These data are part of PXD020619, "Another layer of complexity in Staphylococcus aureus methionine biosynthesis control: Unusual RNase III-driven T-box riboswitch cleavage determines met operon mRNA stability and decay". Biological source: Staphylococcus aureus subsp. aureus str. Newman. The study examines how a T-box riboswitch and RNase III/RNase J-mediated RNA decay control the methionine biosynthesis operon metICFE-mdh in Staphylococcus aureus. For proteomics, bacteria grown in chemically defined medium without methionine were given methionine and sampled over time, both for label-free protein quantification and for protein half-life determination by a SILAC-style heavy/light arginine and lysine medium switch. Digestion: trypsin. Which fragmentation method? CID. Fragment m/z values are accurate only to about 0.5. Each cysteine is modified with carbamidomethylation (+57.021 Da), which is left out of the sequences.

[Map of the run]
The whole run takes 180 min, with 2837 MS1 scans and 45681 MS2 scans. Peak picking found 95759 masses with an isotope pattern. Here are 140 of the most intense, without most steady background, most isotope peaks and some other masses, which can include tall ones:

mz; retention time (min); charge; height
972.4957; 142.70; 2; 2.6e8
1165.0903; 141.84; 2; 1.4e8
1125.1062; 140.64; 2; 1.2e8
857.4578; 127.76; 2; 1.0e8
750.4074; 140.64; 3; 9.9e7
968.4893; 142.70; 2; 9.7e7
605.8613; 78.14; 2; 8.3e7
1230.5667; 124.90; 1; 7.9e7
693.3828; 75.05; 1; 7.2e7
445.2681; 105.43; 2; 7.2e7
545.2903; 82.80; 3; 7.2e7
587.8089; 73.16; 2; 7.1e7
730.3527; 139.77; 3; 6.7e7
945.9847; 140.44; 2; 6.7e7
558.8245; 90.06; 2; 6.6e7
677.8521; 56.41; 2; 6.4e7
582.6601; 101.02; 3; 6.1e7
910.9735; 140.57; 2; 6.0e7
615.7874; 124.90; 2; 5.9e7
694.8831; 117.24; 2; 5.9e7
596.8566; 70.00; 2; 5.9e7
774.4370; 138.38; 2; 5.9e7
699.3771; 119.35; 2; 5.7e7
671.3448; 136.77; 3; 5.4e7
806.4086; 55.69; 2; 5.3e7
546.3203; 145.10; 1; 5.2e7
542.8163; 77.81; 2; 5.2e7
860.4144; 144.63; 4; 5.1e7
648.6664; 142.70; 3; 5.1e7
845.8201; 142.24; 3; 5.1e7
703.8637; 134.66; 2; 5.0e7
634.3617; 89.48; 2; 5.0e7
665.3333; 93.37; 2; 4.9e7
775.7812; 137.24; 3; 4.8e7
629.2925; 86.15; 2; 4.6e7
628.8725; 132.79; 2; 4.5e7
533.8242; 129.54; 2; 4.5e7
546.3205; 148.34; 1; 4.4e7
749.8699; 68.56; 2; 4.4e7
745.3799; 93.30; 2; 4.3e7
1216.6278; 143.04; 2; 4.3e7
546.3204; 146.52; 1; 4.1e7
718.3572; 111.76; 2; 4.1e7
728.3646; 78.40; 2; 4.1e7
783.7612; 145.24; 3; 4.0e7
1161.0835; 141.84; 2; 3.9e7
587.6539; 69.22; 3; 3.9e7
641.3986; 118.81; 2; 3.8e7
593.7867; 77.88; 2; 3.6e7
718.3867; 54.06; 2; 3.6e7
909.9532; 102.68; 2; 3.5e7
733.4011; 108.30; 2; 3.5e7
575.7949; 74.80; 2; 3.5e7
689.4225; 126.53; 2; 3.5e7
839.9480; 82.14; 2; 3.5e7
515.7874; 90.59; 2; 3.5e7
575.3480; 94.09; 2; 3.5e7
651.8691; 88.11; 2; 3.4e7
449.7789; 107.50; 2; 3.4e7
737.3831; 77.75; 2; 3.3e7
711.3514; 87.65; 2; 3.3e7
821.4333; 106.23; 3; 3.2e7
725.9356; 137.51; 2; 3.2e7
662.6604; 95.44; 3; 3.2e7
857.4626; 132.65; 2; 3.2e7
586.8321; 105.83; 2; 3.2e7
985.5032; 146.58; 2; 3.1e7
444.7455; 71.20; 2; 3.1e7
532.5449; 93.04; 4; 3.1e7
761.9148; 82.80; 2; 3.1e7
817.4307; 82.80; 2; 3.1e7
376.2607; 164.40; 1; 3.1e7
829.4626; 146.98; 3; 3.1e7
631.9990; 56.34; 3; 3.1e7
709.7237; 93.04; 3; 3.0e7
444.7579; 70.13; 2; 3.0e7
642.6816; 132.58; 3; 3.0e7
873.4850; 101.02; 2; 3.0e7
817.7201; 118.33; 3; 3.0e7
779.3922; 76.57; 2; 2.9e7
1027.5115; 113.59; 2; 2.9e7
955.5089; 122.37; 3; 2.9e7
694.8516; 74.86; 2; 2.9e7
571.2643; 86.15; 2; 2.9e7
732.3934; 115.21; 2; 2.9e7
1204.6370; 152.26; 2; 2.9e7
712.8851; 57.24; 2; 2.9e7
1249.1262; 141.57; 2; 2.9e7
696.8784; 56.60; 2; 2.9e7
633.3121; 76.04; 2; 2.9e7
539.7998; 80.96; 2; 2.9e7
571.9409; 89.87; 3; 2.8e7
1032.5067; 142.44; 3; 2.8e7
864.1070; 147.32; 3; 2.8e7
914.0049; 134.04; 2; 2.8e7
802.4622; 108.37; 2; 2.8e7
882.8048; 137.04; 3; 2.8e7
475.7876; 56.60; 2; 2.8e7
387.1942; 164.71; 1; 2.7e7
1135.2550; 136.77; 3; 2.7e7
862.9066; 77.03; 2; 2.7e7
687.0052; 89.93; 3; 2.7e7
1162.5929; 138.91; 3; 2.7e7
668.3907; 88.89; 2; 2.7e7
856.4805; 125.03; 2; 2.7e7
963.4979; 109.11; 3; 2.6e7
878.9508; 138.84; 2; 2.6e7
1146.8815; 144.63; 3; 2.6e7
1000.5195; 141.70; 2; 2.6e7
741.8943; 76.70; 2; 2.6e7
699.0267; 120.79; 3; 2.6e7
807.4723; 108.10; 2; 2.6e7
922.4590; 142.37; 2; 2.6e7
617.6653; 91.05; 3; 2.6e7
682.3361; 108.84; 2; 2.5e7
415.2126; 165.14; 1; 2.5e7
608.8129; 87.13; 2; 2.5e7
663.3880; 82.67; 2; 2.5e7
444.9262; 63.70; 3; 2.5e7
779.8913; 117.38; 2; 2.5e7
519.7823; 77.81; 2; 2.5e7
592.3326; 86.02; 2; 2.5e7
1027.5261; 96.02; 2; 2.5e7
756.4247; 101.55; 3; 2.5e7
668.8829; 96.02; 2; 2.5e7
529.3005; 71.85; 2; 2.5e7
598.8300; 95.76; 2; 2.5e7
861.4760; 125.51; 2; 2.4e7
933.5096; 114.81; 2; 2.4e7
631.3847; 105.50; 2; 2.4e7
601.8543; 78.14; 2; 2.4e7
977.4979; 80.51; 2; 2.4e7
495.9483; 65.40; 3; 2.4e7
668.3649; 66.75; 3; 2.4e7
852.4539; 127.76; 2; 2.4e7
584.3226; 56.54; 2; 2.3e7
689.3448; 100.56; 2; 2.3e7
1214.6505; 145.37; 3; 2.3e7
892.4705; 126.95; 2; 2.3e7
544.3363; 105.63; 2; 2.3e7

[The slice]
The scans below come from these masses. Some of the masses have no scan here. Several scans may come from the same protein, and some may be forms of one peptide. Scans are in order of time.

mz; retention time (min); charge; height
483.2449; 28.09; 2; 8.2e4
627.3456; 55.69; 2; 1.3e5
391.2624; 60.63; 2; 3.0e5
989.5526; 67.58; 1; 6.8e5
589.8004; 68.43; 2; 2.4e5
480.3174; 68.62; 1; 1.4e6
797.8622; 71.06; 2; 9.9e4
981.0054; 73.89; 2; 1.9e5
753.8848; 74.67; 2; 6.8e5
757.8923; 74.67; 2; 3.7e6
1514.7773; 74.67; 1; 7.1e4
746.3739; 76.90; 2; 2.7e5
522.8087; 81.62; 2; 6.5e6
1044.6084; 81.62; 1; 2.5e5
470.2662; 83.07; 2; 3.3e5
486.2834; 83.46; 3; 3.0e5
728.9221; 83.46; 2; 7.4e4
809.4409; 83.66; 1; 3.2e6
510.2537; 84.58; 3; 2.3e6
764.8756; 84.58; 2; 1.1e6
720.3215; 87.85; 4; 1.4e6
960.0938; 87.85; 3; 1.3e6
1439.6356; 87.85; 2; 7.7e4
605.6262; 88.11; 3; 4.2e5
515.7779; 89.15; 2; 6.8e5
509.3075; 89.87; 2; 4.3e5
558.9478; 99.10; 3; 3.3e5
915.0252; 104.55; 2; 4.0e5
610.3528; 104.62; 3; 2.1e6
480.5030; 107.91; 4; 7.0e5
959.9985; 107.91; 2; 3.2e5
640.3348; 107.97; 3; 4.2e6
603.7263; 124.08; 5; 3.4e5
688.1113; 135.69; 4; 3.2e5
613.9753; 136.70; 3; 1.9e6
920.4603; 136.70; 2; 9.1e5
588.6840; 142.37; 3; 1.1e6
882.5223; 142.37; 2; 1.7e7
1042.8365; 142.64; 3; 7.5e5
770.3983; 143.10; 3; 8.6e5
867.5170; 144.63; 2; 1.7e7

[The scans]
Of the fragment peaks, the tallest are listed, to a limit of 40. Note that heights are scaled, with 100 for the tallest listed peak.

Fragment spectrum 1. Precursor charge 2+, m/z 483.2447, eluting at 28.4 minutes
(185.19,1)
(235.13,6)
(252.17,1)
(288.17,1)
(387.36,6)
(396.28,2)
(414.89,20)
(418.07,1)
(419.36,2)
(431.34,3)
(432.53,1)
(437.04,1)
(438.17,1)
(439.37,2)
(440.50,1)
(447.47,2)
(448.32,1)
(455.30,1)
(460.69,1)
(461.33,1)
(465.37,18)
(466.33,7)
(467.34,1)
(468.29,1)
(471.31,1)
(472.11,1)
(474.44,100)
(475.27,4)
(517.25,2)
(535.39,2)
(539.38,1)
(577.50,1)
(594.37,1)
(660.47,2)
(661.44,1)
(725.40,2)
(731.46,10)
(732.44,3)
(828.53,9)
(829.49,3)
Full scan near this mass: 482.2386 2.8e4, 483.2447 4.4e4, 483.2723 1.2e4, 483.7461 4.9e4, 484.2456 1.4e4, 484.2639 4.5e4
Sequence: HPANDFVR[Label:13C(6)15N(4)]
Estimated probability: 0.98
Fragment matches:
- 431.34: y3
- 660.47: y5
- 731.46: y6
- 828.53: y7
- 414.89: y7^2+
- 235.13: b2
- 474.44: prec-H2O^2+
- 432.53: y3 13C
- 732.44: y6 13C
- 829.49: y7 13C

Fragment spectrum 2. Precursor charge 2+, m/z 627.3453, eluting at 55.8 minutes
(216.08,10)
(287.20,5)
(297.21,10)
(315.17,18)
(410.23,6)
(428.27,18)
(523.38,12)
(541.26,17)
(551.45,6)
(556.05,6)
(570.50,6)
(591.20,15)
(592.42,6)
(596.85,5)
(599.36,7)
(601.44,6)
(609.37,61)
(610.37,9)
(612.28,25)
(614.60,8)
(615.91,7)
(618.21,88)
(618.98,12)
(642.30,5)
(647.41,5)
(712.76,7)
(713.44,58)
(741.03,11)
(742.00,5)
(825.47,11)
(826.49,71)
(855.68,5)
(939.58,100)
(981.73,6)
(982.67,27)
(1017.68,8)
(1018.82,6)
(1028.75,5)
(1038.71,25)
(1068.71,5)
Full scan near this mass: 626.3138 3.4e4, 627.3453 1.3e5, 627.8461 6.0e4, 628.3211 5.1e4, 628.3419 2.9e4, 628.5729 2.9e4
Sequence: NTVLITDEAAAK[Label:13C(6)15N(2)]
Estimated probability: 0.99
Fragment matches:
- 612.28: y6
- 713.44: y7
- 826.49: y8
- 939.58: y9
- 1038.71: y10
- 570.50: y11^2+
- 216.08: b2
- 315.17: b3
- 428.27: b4
- 541.26: b5
- 642.30: b6
- 410.23: b4-H2O
- 523.38: b5-H2O
- 287.20: a3
- 297.21: y3 or b3-H2O
- 618.21: prec-H2O^2+

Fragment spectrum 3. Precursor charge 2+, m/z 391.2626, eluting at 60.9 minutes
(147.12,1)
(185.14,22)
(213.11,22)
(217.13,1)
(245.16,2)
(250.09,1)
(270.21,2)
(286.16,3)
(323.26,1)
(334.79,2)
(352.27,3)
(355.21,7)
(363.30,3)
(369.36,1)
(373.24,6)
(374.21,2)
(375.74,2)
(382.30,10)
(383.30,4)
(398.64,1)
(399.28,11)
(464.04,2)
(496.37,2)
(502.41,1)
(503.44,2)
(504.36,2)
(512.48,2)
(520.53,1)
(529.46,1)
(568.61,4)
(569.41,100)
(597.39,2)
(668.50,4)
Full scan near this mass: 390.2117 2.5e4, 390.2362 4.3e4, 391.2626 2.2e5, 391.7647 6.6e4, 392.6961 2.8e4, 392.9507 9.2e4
Sequence: LVGLITR[Label:13C(6)15N(4)]
Estimated probability: 0.99
Fragment matches:
- 286.16: y2
- 399.28: y3
- 512.48: y4
- 569.41: y5
- 668.50: y6
- 213.11: b2
- 383.30: b4
- 496.37: b5
- 355.21: a4
- 185.14: y1 or a2

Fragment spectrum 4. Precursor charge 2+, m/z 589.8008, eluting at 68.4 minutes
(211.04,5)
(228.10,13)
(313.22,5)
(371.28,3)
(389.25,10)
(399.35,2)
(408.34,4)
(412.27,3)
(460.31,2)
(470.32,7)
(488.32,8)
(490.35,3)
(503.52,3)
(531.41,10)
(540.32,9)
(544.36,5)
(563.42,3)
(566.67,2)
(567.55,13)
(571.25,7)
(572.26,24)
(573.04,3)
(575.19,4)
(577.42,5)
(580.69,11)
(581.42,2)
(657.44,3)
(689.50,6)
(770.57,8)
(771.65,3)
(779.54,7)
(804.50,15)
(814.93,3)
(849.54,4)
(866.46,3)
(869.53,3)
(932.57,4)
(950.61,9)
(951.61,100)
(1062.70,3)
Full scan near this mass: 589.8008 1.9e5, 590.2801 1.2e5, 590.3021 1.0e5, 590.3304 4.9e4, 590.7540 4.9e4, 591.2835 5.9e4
Sequence: VQFDNYVTGK[Label:13C(6)15N(2)]
Estimated probability: 0.99
Fragment matches:
- 313.22: y3
- 412.27: y4
- 689.50: y6
- 804.50: y7
- 951.61: y8
- 540.32: y9^2+
- 228.10: b2
- 490.35: b4
- 866.46: b7
- 1062.70: y9-NH3
- 531.41: y9-H2O^2+
- 211.04: b2-NH3
- 849.54: b7-NH3
- 950.61: b8-NH3
- 580.69: prec-H2O^2+

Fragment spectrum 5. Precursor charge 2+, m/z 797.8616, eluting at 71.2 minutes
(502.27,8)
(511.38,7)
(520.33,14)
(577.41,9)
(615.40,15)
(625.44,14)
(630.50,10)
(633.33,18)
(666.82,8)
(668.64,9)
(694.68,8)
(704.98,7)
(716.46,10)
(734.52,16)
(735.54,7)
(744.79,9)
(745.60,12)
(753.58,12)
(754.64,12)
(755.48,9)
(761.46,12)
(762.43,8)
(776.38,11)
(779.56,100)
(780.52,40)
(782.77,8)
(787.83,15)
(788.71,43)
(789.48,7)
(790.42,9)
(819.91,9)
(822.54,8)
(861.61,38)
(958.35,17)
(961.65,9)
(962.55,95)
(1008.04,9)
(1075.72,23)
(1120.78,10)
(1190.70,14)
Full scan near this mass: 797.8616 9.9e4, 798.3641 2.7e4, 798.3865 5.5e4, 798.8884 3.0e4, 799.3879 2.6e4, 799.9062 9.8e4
Sequence: TSDTDITACTWTSK[Label:13C(6)15N(2)]
Estimated probability: 0.90
Fragment matches:
- 630.50: y5
- 790.42: y6
- 861.61: y7
- 962.55: y8
- 1075.72: y9
- 1190.70: y10
- 520.33: b5
- 633.33: b6
- 734.52: b7
- 511.38: y4-H2O
- 502.27: b5-H2O
- 615.40: b6-H2O
- 716.46: b7-H2O
- 788.71: prec-H2O^2+
- 735.54: b7 13C

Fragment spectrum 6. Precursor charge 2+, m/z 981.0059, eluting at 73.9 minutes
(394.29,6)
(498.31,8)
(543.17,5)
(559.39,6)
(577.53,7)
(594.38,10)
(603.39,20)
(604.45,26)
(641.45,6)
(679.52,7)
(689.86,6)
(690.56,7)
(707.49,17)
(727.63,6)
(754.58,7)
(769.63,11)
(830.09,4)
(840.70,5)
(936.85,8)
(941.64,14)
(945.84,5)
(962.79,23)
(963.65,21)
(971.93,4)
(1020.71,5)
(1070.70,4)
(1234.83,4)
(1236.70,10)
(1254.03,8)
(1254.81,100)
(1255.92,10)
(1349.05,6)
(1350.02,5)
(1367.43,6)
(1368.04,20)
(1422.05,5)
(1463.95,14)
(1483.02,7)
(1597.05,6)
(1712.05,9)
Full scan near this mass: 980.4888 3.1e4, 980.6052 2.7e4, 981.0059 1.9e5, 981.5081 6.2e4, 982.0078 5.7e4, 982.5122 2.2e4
Sequence: K[Label:13C(6)15N(2)]IDNDLPSETLNDETIK[Label:13C(6)15N(2)]
Estimated probability: 0.99
Fragment matches:
- 498.31: y4
- 727.63: y6
- 840.70: y7
- 941.64: y8
- 1070.70: y9
- 1254.81: y11
- 1368.04: y12
- 1483.02: y13
- 1597.05: y14
- 1712.05: y15
- 594.38: b5
- 707.49: b6
- 1020.71: b9
- 1234.83: b11
- 1349.05: b12
- 1463.95: b13
- 1236.70: y11-H2O
- 577.53: b5-NH3
- 690.56: b6-NH3
- 679.52: a6
- 1255.92: y11 13C
- 1350.02: b12 13C

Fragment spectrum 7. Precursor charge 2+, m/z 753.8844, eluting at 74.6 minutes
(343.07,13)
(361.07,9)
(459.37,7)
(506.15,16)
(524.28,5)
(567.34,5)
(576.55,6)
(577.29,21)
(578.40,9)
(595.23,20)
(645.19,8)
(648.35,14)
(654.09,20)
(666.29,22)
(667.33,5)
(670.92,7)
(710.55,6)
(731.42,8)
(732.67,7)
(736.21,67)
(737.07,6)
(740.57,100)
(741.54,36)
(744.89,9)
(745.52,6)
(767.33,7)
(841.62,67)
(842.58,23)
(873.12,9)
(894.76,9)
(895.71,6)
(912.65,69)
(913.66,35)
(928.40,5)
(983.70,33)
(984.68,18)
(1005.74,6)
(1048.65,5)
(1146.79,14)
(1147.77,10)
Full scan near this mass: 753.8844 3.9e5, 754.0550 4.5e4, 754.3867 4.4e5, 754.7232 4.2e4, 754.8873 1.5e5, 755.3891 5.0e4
Sequence: EACYAATPAIQLAK
Estimated probability: 0.99
Fragment matches:
- 459.37: y4
- 740.57: y7
- 841.62: y8
- 912.65: y9
- 983.70: y10
- 1146.79: y11
- 654.09: y12^2+
- 361.07: b3
- 524.28: b4
- 595.23: b5
- 666.29: b6
- 767.33: b7
- 1048.65: b10
- 343.07: b3-H2O
- 506.15: b4-H2O
- 577.29: b5-H2O
- 648.35: b6-H2O
- 567.34: a5
- 744.89: prec-H2O^2+
- 578.40: b5-H2O 13C
- 667.33: b6 13C
- 741.54: y7 13C
- 842.58: y8 13C
- 913.66: y9 13C
- 984.68: y10 13C
- 1147.77: y11 13C

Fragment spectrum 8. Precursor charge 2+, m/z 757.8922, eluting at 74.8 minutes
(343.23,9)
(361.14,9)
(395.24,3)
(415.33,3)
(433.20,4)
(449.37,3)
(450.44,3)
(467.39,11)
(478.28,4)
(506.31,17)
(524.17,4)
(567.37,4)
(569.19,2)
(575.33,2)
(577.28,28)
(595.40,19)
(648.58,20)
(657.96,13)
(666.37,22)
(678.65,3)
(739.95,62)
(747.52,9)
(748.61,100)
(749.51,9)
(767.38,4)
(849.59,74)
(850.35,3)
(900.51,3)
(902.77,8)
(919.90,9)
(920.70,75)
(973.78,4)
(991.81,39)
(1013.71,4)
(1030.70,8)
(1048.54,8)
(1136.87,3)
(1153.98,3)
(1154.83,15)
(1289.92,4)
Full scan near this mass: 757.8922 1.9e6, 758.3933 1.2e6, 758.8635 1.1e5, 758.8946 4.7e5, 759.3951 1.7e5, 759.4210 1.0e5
Relative to scan 7, this peptide measures about 8.02 Da heavier. Shared peaks include that scan's b3, b4, b5, b6, b7 and b10. Shifted by that mass: that scan's y4 to 467.39, y7 to 748.61, y8 to 849.59, y9 to 920.70, y10 to 991.81.
Sequence: EACYAATPAIQLAK[Label:13C(6)15N(2)]
Estimated probability: 0.99
Fragment matches:
- 467.39: y4
- 748.61: y7
- 849.59: y8
- 920.70: y9
- 991.81: y10
- 1154.83: y11
- 657.96: y12^2+
- 361.14: b3
- 524.17: b4
- 595.40: b5
- 666.37: b6
- 767.38: b7
- 1048.54: b10
- 1289.92: b12
- 449.37: y4-H2O
- 450.44: y4-NH3
- 902.77: y9-H2O
- 973.78: y10-H2O
- 1136.87: y11-H2O
- 343.23: b3-H2O
- 506.31: b4-H2O
- 577.28: b5-H2O
- 1030.70: b10-H2O
- 567.37: a5
- 749.51: y7 13C

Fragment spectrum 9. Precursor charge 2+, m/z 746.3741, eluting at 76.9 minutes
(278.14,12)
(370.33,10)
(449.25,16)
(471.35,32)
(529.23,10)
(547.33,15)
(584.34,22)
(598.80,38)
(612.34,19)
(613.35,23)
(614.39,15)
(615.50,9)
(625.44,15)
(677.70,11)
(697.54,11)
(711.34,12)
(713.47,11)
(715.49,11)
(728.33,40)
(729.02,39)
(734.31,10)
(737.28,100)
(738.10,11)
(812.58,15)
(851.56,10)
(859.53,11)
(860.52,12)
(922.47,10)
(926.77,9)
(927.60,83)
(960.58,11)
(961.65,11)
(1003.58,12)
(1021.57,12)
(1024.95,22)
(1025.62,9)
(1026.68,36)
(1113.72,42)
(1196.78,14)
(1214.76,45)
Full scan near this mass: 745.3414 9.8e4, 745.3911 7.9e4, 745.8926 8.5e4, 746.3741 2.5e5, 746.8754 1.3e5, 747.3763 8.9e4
Sequence: YNTSVDDIITSQK[Label:13C(6)15N(2)]
Estimated probability: 0.99
Fragment matches:
- 370.33: y3
- 471.35: y4
- 584.34: y5
- 697.54: y6
- 812.58: y7
- 927.60: y8
- 1026.68: y9
- 1113.72: y10
- 1214.76: y11
- 278.14: b2
- 1021.57: b9
- 1196.78: y11-H2O
- 449.25: b4-NH3
- 547.33: b5-H2O
- 1003.58: b9-H2O
- 737.28: prec-H2O^2+

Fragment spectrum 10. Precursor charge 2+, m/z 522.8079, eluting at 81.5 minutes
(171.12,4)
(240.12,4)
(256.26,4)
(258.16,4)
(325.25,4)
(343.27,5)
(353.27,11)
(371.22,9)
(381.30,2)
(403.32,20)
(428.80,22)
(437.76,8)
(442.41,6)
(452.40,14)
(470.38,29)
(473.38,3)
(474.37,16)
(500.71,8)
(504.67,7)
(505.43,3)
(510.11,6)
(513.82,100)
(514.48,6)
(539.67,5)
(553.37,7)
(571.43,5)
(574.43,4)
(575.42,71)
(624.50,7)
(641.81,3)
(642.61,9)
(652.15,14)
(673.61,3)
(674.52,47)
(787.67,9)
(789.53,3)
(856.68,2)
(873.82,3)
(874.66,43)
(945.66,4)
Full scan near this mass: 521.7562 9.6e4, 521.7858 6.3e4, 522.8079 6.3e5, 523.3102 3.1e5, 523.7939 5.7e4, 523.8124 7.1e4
Sequence: VASLVTAFAR[Label:13C(6)15N(4)]
Estimated probability: 0.99
Fragment matches:
- 256.26: y2
- 403.32: y3
- 474.37: y4
- 575.42: y5
- 674.52: y6
- 787.67: y7
- 874.66: y8
- 437.76: y8^2+
- 945.66: y9
- 473.38: y9^2+
- 171.12: b2
- 258.16: b3
- 371.22: b4
- 470.38: b5
- 571.43: b6
- 642.61: b7
- 789.53: b8
- 856.68: y8-H2O
- 428.80: y8-H2O^2+
- 240.12: b3-H2O
- 353.27: b4-H2O
- 452.40: b5-H2O
- 553.37: b6-H2O
- 624.50: b7-H2O
- 343.27: a4
- 442.41: a5
- 513.82: prec-H2O^2+

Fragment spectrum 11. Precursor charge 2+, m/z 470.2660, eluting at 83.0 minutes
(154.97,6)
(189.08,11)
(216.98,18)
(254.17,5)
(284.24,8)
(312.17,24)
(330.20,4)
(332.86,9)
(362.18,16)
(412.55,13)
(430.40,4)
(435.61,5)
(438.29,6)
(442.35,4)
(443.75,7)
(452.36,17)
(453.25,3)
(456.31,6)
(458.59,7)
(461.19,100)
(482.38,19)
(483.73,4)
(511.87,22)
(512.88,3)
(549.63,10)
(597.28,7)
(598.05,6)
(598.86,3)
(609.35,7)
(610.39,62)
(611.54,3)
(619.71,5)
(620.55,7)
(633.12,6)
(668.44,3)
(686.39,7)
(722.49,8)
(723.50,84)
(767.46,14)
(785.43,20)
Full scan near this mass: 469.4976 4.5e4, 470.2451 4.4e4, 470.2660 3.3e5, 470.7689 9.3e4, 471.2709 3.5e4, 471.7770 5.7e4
Sequence: DTLQDLVK[Label:13C(6)15N(2)]
Estimated probability: 0.99
Fragment matches:
- 254.17: y2
- 482.38: y4
- 610.39: y5
- 723.50: y6
- 362.18: y6^2+
- 216.98: b2
- 330.20: b3
- 686.39: b6
- 785.43: b7
- 312.17: b3-H2O
- 668.44: b6-H2O
- 767.46: b7-H2O
- 189.08: a2
- 461.19: prec-H2O^2+
- 611.54: y5 13C

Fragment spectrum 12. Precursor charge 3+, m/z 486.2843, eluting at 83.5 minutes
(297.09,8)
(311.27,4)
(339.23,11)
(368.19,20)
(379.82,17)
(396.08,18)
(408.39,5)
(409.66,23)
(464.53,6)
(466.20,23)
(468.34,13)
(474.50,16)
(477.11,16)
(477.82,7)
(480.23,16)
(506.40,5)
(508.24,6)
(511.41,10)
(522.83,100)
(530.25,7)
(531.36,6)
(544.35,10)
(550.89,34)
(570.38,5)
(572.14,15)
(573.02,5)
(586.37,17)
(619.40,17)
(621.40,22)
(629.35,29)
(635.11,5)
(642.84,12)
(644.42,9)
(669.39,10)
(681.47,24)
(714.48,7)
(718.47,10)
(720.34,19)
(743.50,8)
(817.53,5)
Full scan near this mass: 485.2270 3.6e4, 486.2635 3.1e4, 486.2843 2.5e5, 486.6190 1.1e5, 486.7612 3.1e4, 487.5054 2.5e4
Sequence: QANVILHGIGDALK[Label:13C(6)15N(2)]
Estimated probability: 0.99
Fragment matches:
- 339.23: y3
- 511.41: y5
- 681.47: y7
- 409.66: y8^2+
- 466.20: y9^2+
- 522.83: y10^2+
- 629.35: y12^2+
- 297.09: b3-NH3
- 508.24: b5-H2O
- 621.40: b6-H2O
- 379.82: b7-H2O^2+
- 408.39: b8-H2O^2+
- 550.89: b11-H2O^2+
- 586.37: b12-H2O^2+

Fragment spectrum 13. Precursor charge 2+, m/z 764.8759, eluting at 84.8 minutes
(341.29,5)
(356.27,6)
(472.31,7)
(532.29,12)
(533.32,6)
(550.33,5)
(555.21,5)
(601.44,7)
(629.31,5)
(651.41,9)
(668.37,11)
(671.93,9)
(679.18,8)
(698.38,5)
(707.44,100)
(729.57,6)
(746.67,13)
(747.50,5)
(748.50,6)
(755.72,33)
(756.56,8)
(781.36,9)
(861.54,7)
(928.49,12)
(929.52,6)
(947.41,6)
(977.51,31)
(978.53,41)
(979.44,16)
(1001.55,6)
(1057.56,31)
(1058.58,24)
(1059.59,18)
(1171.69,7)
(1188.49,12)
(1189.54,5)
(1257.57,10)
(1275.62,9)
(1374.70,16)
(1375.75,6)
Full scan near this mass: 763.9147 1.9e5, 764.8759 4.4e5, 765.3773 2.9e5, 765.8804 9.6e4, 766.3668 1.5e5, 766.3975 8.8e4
Sequence: DAGR[Label:13C(6)15N(4)]EELFEMSVK[Label:13C(6)15N(2)]
Estimated probability: 0.99
Fragment matches:
- 341.29: y3
- 472.31: y4
- 601.44: y5
- 748.50: y6
- 861.54: y7
- 671.93: y11^2+
- 707.44: y12^2+
- 668.37: b6
- 781.36: b7
- 928.49: b8
- 1057.56: b9
- 1188.49: b10
- 1275.62: b11
- 1374.70: b12
- 698.38: y12-H2O^2+
- 651.41: b6-NH3
- 1171.69: b10-NH3
- 1257.57: b11-H2O
- 755.72: prec-H2O^2+
- 929.52: b8 13C
- 1058.58: b9 13C
- 1189.54: b10 13C
- 1375.75: b12 13C

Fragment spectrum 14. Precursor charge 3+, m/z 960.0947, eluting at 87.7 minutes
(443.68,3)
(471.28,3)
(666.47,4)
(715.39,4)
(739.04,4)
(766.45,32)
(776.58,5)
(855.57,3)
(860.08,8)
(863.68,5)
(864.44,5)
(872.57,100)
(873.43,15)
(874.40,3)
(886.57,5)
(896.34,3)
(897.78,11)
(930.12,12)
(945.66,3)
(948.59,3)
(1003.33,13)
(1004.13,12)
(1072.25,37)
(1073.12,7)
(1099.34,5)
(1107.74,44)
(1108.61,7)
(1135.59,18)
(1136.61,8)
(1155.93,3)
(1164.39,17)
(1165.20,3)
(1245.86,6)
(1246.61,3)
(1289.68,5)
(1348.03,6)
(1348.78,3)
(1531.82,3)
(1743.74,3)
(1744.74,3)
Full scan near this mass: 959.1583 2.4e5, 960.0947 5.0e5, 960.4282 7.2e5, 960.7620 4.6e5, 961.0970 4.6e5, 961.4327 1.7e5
Sequence: TSLSYIAHFDPDAENESDENR[Label:13C(6)15N(4)]YER[Label:13C(6)15N(4)]
Estimated probability: 0.90
Fragment matches:
- 886.57: y6
- 666.47: y10^2+
- 1531.82: y12
- 766.45: y12^2+
- 1743.74: y14
- 872.57: y14^2+
- 930.12: y15^2+
- 1003.33: y16^2+
- 1072.25: y17^2+
- 715.39: y17^3+
- 1107.74: y18^2+
- 739.04: y18^3+
- 1164.39: y19^2+
- 776.58: y19^3+
- 1245.86: y20^2+
- 860.08: y21^3+
- 897.78: y22^3+
- 1135.59: b10
- 896.34: b16^2+
- 863.68: y14-H2O^2+
- 855.57: b8-H2O
- 1136.61: b10 13C
- 1744.74: y14 13C

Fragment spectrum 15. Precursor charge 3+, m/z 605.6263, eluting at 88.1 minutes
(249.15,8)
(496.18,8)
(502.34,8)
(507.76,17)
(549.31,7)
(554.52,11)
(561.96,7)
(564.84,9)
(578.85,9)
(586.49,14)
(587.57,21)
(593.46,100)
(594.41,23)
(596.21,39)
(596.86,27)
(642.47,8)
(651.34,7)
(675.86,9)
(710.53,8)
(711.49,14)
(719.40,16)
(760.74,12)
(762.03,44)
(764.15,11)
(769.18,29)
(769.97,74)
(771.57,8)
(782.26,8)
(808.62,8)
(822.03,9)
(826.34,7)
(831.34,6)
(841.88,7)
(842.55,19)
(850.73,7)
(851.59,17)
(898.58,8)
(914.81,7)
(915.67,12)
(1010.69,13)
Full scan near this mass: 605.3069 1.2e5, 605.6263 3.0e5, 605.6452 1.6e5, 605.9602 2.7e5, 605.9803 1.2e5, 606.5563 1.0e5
Sequence: ALESIIDNADETTQER[Label:13C(6)15N(4)]
Estimated probability: 0.50
Fragment matches:
- 651.34: y11^2+
- 586.49: b11^2+
- 642.47: y11-H2O^2+
- 496.18: b5-H2O

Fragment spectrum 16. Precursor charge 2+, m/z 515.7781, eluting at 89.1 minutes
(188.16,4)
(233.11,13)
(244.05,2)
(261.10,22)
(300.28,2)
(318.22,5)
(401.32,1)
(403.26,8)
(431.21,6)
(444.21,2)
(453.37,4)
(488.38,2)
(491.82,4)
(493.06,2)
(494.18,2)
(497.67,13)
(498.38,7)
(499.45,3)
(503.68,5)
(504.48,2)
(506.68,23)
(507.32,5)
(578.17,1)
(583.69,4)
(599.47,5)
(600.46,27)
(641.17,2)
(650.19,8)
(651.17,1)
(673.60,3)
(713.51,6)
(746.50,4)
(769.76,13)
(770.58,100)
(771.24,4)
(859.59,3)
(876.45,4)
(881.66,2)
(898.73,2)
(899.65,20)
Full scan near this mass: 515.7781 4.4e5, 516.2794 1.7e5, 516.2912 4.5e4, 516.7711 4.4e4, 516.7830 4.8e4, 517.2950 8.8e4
Sequence: MEGLFNAIK[Label:13C(6)15N(2)]
Estimated probability: 0.99
Fragment matches:
- 453.37: y4
- 600.46: y5
- 713.51: y6
- 770.58: y7
- 899.65: y8
- 261.10: b2
- 318.22: b3
- 431.21: b4
- 876.45: b8
- 746.50: b7-NH3
- 859.59: b8-NH3
- 233.11: a2
- 403.26: a4
- 506.68: prec-H2O^2+

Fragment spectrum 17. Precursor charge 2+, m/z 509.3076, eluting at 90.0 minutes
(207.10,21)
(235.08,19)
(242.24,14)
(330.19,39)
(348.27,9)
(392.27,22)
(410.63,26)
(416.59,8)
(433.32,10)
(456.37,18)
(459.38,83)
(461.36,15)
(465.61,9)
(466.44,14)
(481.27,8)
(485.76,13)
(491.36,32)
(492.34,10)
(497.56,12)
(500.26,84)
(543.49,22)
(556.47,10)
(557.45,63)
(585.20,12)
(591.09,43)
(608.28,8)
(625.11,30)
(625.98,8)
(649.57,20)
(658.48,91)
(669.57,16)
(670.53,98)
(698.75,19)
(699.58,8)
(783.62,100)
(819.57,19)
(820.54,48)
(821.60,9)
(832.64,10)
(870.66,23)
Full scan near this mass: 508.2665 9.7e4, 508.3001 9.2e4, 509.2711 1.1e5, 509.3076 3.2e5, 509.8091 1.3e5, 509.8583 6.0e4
Sequence: FSILTTISK[Label:13C(6)15N(2)]
Estimated probability: 0.99
Fragment matches:
- 242.24: y2
- 456.37: y4
- 557.45: y5
- 670.53: y6
- 783.62: y7
- 392.27: y7^2+
- 870.66: y8
- 235.08: b2
- 348.27: b3
- 461.36: b4
- 330.19: b3-H2O
- 207.10: a2
- 433.32: a4
- 500.26: prec-H2O^2+

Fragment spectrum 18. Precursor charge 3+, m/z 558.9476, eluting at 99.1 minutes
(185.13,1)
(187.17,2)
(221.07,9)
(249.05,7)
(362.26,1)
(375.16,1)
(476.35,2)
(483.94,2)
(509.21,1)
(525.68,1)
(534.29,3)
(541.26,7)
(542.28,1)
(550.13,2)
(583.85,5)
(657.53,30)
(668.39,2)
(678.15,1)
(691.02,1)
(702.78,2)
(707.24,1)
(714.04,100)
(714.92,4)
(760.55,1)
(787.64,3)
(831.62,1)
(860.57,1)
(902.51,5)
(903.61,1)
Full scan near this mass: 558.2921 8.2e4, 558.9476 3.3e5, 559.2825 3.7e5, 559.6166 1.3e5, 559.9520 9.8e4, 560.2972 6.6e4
Sequence: TFIFVTHDMDEAIK[Label:13C(6)15N(2)]
Estimated probability: 0.99
Fragment matches:
- 483.94: y8^2+
- 534.29: y9^2+
- 583.85: y10^2+
- 657.53: y11^2+
- 714.04: y12^2+
- 787.64: y13^2+
- 249.05: b2
- 221.07: a2

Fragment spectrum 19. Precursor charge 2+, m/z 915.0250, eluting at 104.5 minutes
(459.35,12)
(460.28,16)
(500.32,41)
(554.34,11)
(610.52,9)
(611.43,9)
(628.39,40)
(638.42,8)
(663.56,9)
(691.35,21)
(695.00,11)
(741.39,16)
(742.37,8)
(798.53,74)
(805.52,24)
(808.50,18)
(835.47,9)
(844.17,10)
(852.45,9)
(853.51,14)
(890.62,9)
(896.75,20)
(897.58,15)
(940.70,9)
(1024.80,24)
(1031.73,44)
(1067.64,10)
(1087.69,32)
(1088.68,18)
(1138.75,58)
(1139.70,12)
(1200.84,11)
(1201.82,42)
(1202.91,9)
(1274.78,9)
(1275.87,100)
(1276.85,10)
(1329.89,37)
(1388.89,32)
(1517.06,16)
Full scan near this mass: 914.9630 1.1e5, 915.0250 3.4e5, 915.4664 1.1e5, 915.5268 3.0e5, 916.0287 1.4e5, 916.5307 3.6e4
Sequence: AAAVQIHNLLGIQPFAR[Label:13C(6)15N(4)]
Estimated probability: 0.99
Fragment matches:
- 500.32: y4
- 628.39: y5
- 741.39: y6
- 798.53: y7
- 1024.80: y9
- 1138.75: y10
- 1275.87: y11
- 638.42: y11^2+
- 1388.89: y12
- 695.00: y12^2+
- 1517.06: y13
- 808.50: y14^2+
- 844.17: y15^2+
- 554.34: b6
- 691.35: b7
- 805.52: b8
- 1031.73: b10
- 1201.82: b12
- 1329.89: b13
- 663.56: a7
- 890.62: a9
- 742.37: y6 13C
- 1139.70: y10 13C
- 1202.91: b12 13C
- 1276.85: y11 13C

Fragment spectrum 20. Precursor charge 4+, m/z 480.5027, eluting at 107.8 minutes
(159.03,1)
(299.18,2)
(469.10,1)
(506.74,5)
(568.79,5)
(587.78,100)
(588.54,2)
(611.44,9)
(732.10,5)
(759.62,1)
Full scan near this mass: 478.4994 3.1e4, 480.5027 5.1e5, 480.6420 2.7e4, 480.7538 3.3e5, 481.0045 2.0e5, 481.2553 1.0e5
Sequence: SAGWIAHILEQYK[Label:13C(6)15N(2)]DNR[Label:13C(6)15N(4)]
Estimated probability: 0.90
Fragment matches:
- 299.18: y2
- 506.74: y12^3+
- 568.79: y13^3+
- 587.78: y14^3+
- 611.44: y15^3+

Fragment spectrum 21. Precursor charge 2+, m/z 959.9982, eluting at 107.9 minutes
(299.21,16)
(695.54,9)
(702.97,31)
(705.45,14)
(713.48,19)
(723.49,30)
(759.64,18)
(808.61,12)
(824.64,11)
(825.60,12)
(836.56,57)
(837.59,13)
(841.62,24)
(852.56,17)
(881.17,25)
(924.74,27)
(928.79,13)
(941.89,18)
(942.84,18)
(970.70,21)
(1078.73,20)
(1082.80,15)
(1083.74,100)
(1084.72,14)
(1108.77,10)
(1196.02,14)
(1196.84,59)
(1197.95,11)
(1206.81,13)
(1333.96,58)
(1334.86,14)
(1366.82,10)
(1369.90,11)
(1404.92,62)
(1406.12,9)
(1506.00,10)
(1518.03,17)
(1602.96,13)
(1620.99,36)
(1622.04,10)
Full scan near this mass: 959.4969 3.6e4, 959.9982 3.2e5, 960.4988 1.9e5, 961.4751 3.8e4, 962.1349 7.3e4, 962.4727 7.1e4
Sequence: SAGWIAHILEQYK[Label:13C(6)15N(2)]DNR[Label:13C(6)15N(4)]
Estimated probability: 0.99
Fragment matches:
- 299.21: y2
- 713.48: y5
- 841.62: y6
- 970.70: y7
- 1083.74: y8
- 1196.84: y9
- 1333.96: y10
- 1404.92: y11
- 702.97: y11^2+
- 1518.03: y12
- 759.64: y12^2+
- 852.56: y13^2+
- 881.17: y14^2+
- 723.49: b7
- 836.56: b8
- 1078.73: b10
- 1206.81: b11
- 1369.90: b12
- 1506.00: b13
- 1620.99: b14
- 824.64: y6-NH3
- 705.45: b7-H2O
- 1602.96: b14-H2O
- 808.61: a8
- 695.54: a7 or y5-H2O
- 837.59: b8 13C
- 1084.72: y8 13C
- 1197.95: y9 13C
- 1334.86: y10 13C
- 1406.12: y11 13C
- 1622.04: b14 13C

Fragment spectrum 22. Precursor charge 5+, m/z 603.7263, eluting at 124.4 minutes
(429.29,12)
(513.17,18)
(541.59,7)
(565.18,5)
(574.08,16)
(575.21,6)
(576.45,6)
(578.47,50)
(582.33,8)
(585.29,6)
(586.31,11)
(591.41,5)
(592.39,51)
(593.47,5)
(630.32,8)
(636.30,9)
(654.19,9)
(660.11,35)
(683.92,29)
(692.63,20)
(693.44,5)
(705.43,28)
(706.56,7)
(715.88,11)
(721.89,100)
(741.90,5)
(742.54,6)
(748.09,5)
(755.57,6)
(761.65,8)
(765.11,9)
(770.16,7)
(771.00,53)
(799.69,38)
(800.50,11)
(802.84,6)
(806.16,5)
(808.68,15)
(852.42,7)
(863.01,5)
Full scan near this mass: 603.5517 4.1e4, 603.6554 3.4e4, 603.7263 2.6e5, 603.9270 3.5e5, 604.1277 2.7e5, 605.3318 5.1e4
Sequence: VR[Label:13C(6)15N(4)]QDK[Label:13C(6)15N(2)]EPLK[Label:13C(6)15N(2)]PNPDLSYAANFLYMLR[Label:13C(6)15N(4)]
Estimated probability: 0.45
Also possible: VR[Label:13C(6)15N(4)]QDK[Label:13C(6)15N(2)]EPIK[Label:13C(6)15N(2)]PNPDLSYAANFLYMLR[Label:13C(6)15N(4)] (prob. 0.45)
Leucine and isoleucine cannot be told apart here.
Fragment matches for the leading candidate:
- 429.29: y3
- 592.39: y4
- 705.43: y5
- 852.42: y6
- 660.11: b17^3+
- 683.92: b18^3+
- 721.89: b19^3+
- 771.00: b20^3+
- 808.68: b21^3+
- 636.30: y10^2+ or b16^3+
- 593.47: y4 13C
- 706.56: y5 13C

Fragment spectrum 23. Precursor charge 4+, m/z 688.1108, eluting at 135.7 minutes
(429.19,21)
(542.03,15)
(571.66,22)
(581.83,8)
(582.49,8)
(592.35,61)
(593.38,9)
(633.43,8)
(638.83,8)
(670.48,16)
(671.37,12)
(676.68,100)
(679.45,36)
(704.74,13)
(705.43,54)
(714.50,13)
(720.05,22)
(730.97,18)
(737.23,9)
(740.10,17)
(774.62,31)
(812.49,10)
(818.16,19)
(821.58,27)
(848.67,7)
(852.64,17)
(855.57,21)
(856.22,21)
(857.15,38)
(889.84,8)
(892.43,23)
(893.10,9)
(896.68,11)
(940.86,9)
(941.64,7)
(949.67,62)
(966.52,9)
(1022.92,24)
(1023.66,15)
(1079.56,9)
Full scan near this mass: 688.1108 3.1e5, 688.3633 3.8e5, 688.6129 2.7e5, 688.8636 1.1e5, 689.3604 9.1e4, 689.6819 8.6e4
Sequence: QDK[Label:13C(6)15N(2)]EPLK[Label:13C(6)15N(2)]PNPDLSYAANFLYMLR[Label:13C(6)15N(4)]
Estimated probability: 0.50
Also possible: QDK[Label:13C(6)15N(2)]EPIK[Label:13C(6)15N(2)]PNPDLSYAANFLYMLR[Label:13C(6)15N(4)] (prob. 0.50)
Leucine and isoleucine cannot be told apart here.
Fragment matches for the leading candidate:
- 429.19: y3
- 592.35: y4
- 705.43: y5
- 852.64: y6
- 966.52: y7
- 855.57: b7
- 582.49: b10^2+
- 740.10: b13^2+
- 821.58: b14^2+
- 857.15: b15^2+
- 892.43: b16^2+
- 949.67: b17^2+
- 1022.92: b18^2+
- 1079.56: b19^2+
- 774.62: b20^3+
- 730.97: b13-H2O^2+
- 593.38: y4 13C

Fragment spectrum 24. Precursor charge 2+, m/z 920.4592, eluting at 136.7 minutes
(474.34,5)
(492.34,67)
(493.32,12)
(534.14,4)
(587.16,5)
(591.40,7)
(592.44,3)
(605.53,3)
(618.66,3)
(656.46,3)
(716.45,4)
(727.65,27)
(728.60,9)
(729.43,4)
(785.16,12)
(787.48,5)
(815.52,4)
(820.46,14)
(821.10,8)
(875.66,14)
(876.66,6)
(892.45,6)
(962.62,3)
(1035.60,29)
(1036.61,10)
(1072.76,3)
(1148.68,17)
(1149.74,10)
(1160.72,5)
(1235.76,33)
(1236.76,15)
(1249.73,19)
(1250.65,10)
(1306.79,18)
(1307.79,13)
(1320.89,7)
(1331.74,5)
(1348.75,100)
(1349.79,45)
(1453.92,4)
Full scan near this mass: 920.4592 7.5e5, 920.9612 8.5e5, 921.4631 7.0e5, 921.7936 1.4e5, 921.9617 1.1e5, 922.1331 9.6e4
Sequence: SLADFASLCFHVPFTK
Estimated probability: 0.99
Fragment matches:
- 492.34: y4
- 591.40: y5
- 875.66: y7
- 1035.60: y8
- 1148.68: y9
- 1235.76: y10
- 618.66: y10^2+
- 1306.79: y11
- 1453.92: y12
- 727.65: y12^2+
- 785.16: y13^2+
- 820.46: y14^2+
- 605.53: b6
- 1249.73: b11
- 1348.75: b12
- 474.34: y4-H2O
- 787.48: b8-H2O
- 1331.74: b12-NH3
- 493.32: y4 13C
- 592.44: y5 13C
- 876.66: y7 13C
- 1036.61: y8 13C
- 1149.74: y9 13C
- 1236.76: y10 13C
- 1250.65: b11 13C
- 1307.79: y11 13C
- 1349.79: b12 13C

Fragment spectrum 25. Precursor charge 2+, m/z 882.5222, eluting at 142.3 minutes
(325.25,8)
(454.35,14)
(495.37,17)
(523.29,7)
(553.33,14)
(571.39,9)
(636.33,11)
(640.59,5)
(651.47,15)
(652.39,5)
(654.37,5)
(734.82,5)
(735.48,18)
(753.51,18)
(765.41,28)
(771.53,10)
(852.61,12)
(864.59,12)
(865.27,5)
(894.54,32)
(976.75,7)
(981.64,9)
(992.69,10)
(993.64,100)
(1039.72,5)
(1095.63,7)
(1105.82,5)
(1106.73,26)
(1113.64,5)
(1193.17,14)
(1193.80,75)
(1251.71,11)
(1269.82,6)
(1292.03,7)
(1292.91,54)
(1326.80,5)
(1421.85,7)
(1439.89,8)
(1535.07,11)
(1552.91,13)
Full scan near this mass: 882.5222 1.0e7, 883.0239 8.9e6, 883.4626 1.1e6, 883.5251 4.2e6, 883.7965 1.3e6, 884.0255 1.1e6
Sequence: LGTSIVSIVENGVGLLGK[Label:13C(6)15N(2)]
Estimated probability: 0.99
Fragment matches:
- 325.25: y3
- 495.37: y5
- 651.47: y7
- 765.41: y8
- 894.54: y9
- 993.64: y10
- 1106.73: y11
- 1193.80: y12
- 1292.91: y13
- 571.39: b6
- 771.53: b8
- 1113.64: b11
- 1269.82: b13
- 1326.80: b14
- 1439.89: b15
- 1552.91: b16
- 976.75: y10-NH3
- 454.35: b5-H2O
- 553.33: b6-H2O
- 640.59: b7-H2O
- 753.51: b8-H2O
- 852.61: b9-H2O
- 981.64: b10-H2O
- 1095.63: b11-H2O
- 1251.71: b13-H2O
- 1421.85: b15-H2O
- 1535.07: b16-H2O
- 652.39: y7 13C

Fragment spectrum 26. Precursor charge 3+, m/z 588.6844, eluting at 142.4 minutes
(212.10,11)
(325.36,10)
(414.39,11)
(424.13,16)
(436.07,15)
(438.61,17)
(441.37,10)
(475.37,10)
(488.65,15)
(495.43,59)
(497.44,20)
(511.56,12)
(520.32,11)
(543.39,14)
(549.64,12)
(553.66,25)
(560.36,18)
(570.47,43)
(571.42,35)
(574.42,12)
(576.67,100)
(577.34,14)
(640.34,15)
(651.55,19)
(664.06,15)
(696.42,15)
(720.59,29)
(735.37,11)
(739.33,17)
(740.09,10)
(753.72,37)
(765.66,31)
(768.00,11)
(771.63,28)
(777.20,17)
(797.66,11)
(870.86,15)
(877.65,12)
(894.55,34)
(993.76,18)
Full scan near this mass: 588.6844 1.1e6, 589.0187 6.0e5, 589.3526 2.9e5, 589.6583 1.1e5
The same neutral mass as scan 25, in a different charge state and at about the same time. Shared peaks include scan 25's b8, y3, y5, y7, y8, y9 and y10.
Sequence: LGTSIVSIVENGVGLLGK[Label:13C(6)15N(2)]
Estimated probability: 0.99
Fragment matches:
- 325.36: y3
- 438.61: y4
- 495.43: y5
- 651.55: y7
- 765.66: y8
- 894.55: y9
- 993.76: y10
- 497.44: y10^2+
- 797.66: y16^2+
- 771.63: b8
- 870.86: b9
- 436.07: b9^2+
- 664.06: b14^2+
- 720.59: b15^2+
- 777.20: b16^2+
- 753.72: b8-H2O

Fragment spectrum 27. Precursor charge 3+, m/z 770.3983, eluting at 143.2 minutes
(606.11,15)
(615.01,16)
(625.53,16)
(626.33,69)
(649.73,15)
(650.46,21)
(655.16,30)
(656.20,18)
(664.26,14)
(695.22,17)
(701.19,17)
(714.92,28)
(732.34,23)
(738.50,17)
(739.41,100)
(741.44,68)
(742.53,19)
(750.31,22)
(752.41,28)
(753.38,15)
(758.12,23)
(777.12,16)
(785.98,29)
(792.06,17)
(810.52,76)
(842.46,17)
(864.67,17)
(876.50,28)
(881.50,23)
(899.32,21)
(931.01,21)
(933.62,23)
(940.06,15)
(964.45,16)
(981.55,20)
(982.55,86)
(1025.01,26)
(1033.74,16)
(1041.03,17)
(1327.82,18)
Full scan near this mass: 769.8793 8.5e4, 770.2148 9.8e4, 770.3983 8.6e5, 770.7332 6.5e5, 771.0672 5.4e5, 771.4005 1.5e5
Sequence: MEGLFNAIK[Label:13C(6)15N(2)]DTVTAAINNDGAK[Label:13C(6)15N(2)]
Estimated probability: 0.99
Fragment matches:
- 626.33: y6
- 739.41: y7
- 810.52: y8
- 881.50: y9
- 982.55: y10
- 940.06: y18^2+
- 1025.01: y20^2+
- 876.50: b8
- 615.01: b11^2+
- 1327.82: b12
- 714.92: b13^2+
- 750.31: b14^2+
- 785.98: b15^2+
- 842.46: b16^2+
- 741.44: b14-H2O^2+
- 777.12: b15-H2O^2+
- 1033.74: b20-H2O^2+
- 664.26: b12^2+ or a6

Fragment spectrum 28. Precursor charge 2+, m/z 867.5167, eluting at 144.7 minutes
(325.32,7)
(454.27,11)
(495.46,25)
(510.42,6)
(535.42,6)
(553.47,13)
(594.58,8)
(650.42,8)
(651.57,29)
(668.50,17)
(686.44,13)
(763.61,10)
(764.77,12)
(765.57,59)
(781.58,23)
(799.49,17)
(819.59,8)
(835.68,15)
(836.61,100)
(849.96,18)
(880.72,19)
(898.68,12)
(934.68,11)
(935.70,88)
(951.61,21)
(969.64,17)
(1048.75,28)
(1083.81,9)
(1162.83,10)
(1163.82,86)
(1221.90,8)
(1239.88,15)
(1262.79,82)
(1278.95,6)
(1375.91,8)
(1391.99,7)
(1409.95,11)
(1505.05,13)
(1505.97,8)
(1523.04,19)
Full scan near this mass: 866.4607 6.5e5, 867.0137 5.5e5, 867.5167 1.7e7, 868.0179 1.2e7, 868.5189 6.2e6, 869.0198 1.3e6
Sequence: LGTSIVDIVANGVGLLGK[Label:13C(6)15N(2)]
Estimated probability: 0.99
Fragment matches:
- 325.32: y3
- 495.46: y5
- 594.58: y6
- 651.57: y7
- 765.57: y8
- 836.61: y9
- 935.70: y10
- 1048.75: y11
- 1163.82: y12
- 1262.79: y13
- 1375.91: y14
- 686.44: b7
- 799.49: b8
- 898.68: b9
- 969.64: b10
- 1083.81: b11
- 1239.88: b13
- 1409.95: b15
- 1523.04: b16
- 819.59: y9-NH3
- 454.27: b5-H2O
- 553.47: b6-H2O
- 668.50: b7-H2O
- 781.58: b8-H2O
- 880.72: b9-H2O
- 951.61: b10-H2O
- 1221.90: b13-H2O
- 1278.95: b14-H2O
- 1391.99: b15-H2O
- 1505.05: b16-H2O

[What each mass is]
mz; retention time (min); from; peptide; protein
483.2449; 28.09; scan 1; HPANDFVR[Label:13C(6)15N(4)]; opuCA
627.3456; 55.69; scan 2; NTVLITDEAAAK[Label:13C(6)15N(2)]; gapR
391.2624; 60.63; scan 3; LVGLITR[Label:13C(6)15N(4)]; opuCA
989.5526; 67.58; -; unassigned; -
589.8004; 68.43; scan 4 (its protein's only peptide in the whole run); VQFDNYVTGK[Label:13C(6)15N(2)]; Uncharacterized protein (A0A0H3K826) (rests on one peptide)
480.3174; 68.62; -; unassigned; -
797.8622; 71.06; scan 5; TSDTDITACTWTSK[Label:13C(6)15N(2)]; hemY
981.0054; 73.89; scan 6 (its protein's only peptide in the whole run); K[Label:13C(6)15N(2)]IDNDLPSETLNDETIK[Label:13C(6)15N(2)]; SAV2555 (rests on one peptide)
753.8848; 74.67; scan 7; EACYAATPAIQLAK; mvaS
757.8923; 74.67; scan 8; EACYAATPAIQLAK[Label:13C(6)15N(2)]; mvaS
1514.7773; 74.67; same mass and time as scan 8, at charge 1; EACYAATPAIQLAK[Label:13C(6)15N(2)]; mvaS
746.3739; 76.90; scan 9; YNTSVDDIITSQK[Label:13C(6)15N(2)]; hemY
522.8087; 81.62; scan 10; VASLVTAFAR[Label:13C(6)15N(4)]; citZ
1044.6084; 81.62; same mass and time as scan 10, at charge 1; VASLVTAFAR[Label:13C(6)15N(4)]; citZ
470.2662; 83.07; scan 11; DTLQDLVK[Label:13C(6)15N(2)]; opuCA
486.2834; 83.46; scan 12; QANVILHGIGDALK[Label:13C(6)15N(2)]; gapR
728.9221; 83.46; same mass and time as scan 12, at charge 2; QANVILHGIGDALK[Label:13C(6)15N(2)]; gapR
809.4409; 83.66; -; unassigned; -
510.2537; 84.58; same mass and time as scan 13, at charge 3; DAGR[Label:13C(6)15N(4)]EELFEMSVK[Label:13C(6)15N(2)]; citZ
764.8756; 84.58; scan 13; DAGR[Label:13C(6)15N(4)]EELFEMSVK[Label:13C(6)15N(2)]; citZ
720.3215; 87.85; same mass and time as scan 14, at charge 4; TSLSYIAHFDPDAENESDENR[Label:13C(6)15N(4)]YER[Label:13C(6)15N(4)]; citZ
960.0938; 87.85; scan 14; TSLSYIAHFDPDAENESDENR[Label:13C(6)15N(4)]YER[Label:13C(6)15N(4)]; citZ
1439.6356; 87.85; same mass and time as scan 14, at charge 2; TSLSYIAHFDPDAENESDENR[Label:13C(6)15N(4)]YER[Label:13C(6)15N(4)]; citZ
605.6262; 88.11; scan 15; ALESIIDNADETTQER[Label:13C(6)15N(4)] (only a guess); mvaS, if the peptide is right
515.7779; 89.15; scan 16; MEGLFNAIK[Label:13C(6)15N(2)]; Phenol-soluble modulin beta 1 (A0A0H3KCA8)
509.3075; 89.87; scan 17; FSILTTISK[Label:13C(6)15N(2)]; gapR
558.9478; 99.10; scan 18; TFIFVTHDMDEAIK[Label:13C(6)15N(2)]; opuCA
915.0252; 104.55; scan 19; AAAVQIHNLLGIQPFAR[Label:13C(6)15N(4)]; mvaS
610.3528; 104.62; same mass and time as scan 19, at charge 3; AAAVQIHNLLGIQPFAR[Label:13C(6)15N(4)]; mvaS
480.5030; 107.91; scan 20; SAGWIAHILEQYK[Label:13C(6)15N(2)]DNR[Label:13C(6)15N(4)]; citZ
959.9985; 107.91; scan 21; SAGWIAHILEQYK[Label:13C(6)15N(2)]DNR[Label:13C(6)15N(4)]; citZ
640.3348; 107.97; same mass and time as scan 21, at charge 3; SAGWIAHILEQYK[Label:13C(6)15N(2)]DNR[Label:13C(6)15N(4)]; citZ
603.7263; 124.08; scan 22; VR[Label:13C(6)15N(4)]QDK[Label:13C(6)15N(2)]EPLK[Label:13C(6)15N(2)]PNPDLSYAANFLYMLR[Label:13C(6)15N(4)] (I or L uncertain); citZ
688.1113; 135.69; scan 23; QDK[Label:13C(6)15N(2)]EPLK[Label:13C(6)15N(2)]PNPDLSYAANFLYMLR[Label:13C(6)15N(4)] (I or L uncertain); citZ
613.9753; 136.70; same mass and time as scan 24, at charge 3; SLADFASLCFHVPFTK; mvaS
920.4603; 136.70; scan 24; SLADFASLCFHVPFTK; mvaS
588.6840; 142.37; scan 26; LGTSIVSIVENGVGLLGK[Label:13C(6)15N(2)]; Phenol-soluble modulin beta 1 (A0A0H3KCA8)
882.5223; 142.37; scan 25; LGTSIVSIVENGVGLLGK[Label:13C(6)15N(2)]; Phenol-soluble modulin beta 1 (A0A0H3KCA8)
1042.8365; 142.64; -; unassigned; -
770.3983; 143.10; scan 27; MEGLFNAIK[Label:13C(6)15N(2)]DTVTAAINNDGAK[Label:13C(6)15N(2)]; Phenol-soluble modulin beta 1 (A0A0H3KCA8)
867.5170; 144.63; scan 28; LGTSIVDIVANGVGLLGK[Label:13C(6)15N(2)]; a variant or close relative of Phenol-soluble modulin beta 1 (A0A0H3KCA8)

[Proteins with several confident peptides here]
- Scans 1, 3, 11 and 18: 4 peptides of Quaternary amine transport ATP-binding protein (opuCA, A0A0H3KAE1). These scans cover residues 172-179, 188-201, 226-233 and 351-357 of its 408 residues.
- Scans 2, 12 and 17: 3 peptides of Glycolytic operon regulator (gapR, A0A0H3K7L1). These scans cover residues 23-31, 231-244 and 322-333 of its 337 residues.
- Scans 5 and 9: 2 peptides of Coproporphyrinogen III oxidase (hemY, A0A0H3K8Y5). These scans cover residues 250-262 and 335-348 of its 466 residues.
- Scans 7, 8, 19 and 24: 3 peptides of 3-hydroxy-3-methylglutaryl coenzyme A synthase (mvaS, A0A0H3KAI2). These scans cover residues 87-103, 109-122 and 223-238 of its 388 residues. Scan 15 may belong here too.
- Scans 10, 13, 14, 20, 21, 22 and 23: 6 peptides of Citrate synthase (citZ, A0A0H3K8Z0). These scans cover residues 97-120, 128-162, 281-293 and 335-350 of its 373 residues.
- Scans 16, 25, 26, 27 and 28: 4 peptides of Phenol-soluble modulin beta 1 (NWMN_1084, A0A0H3KCA8) or of its close relatives.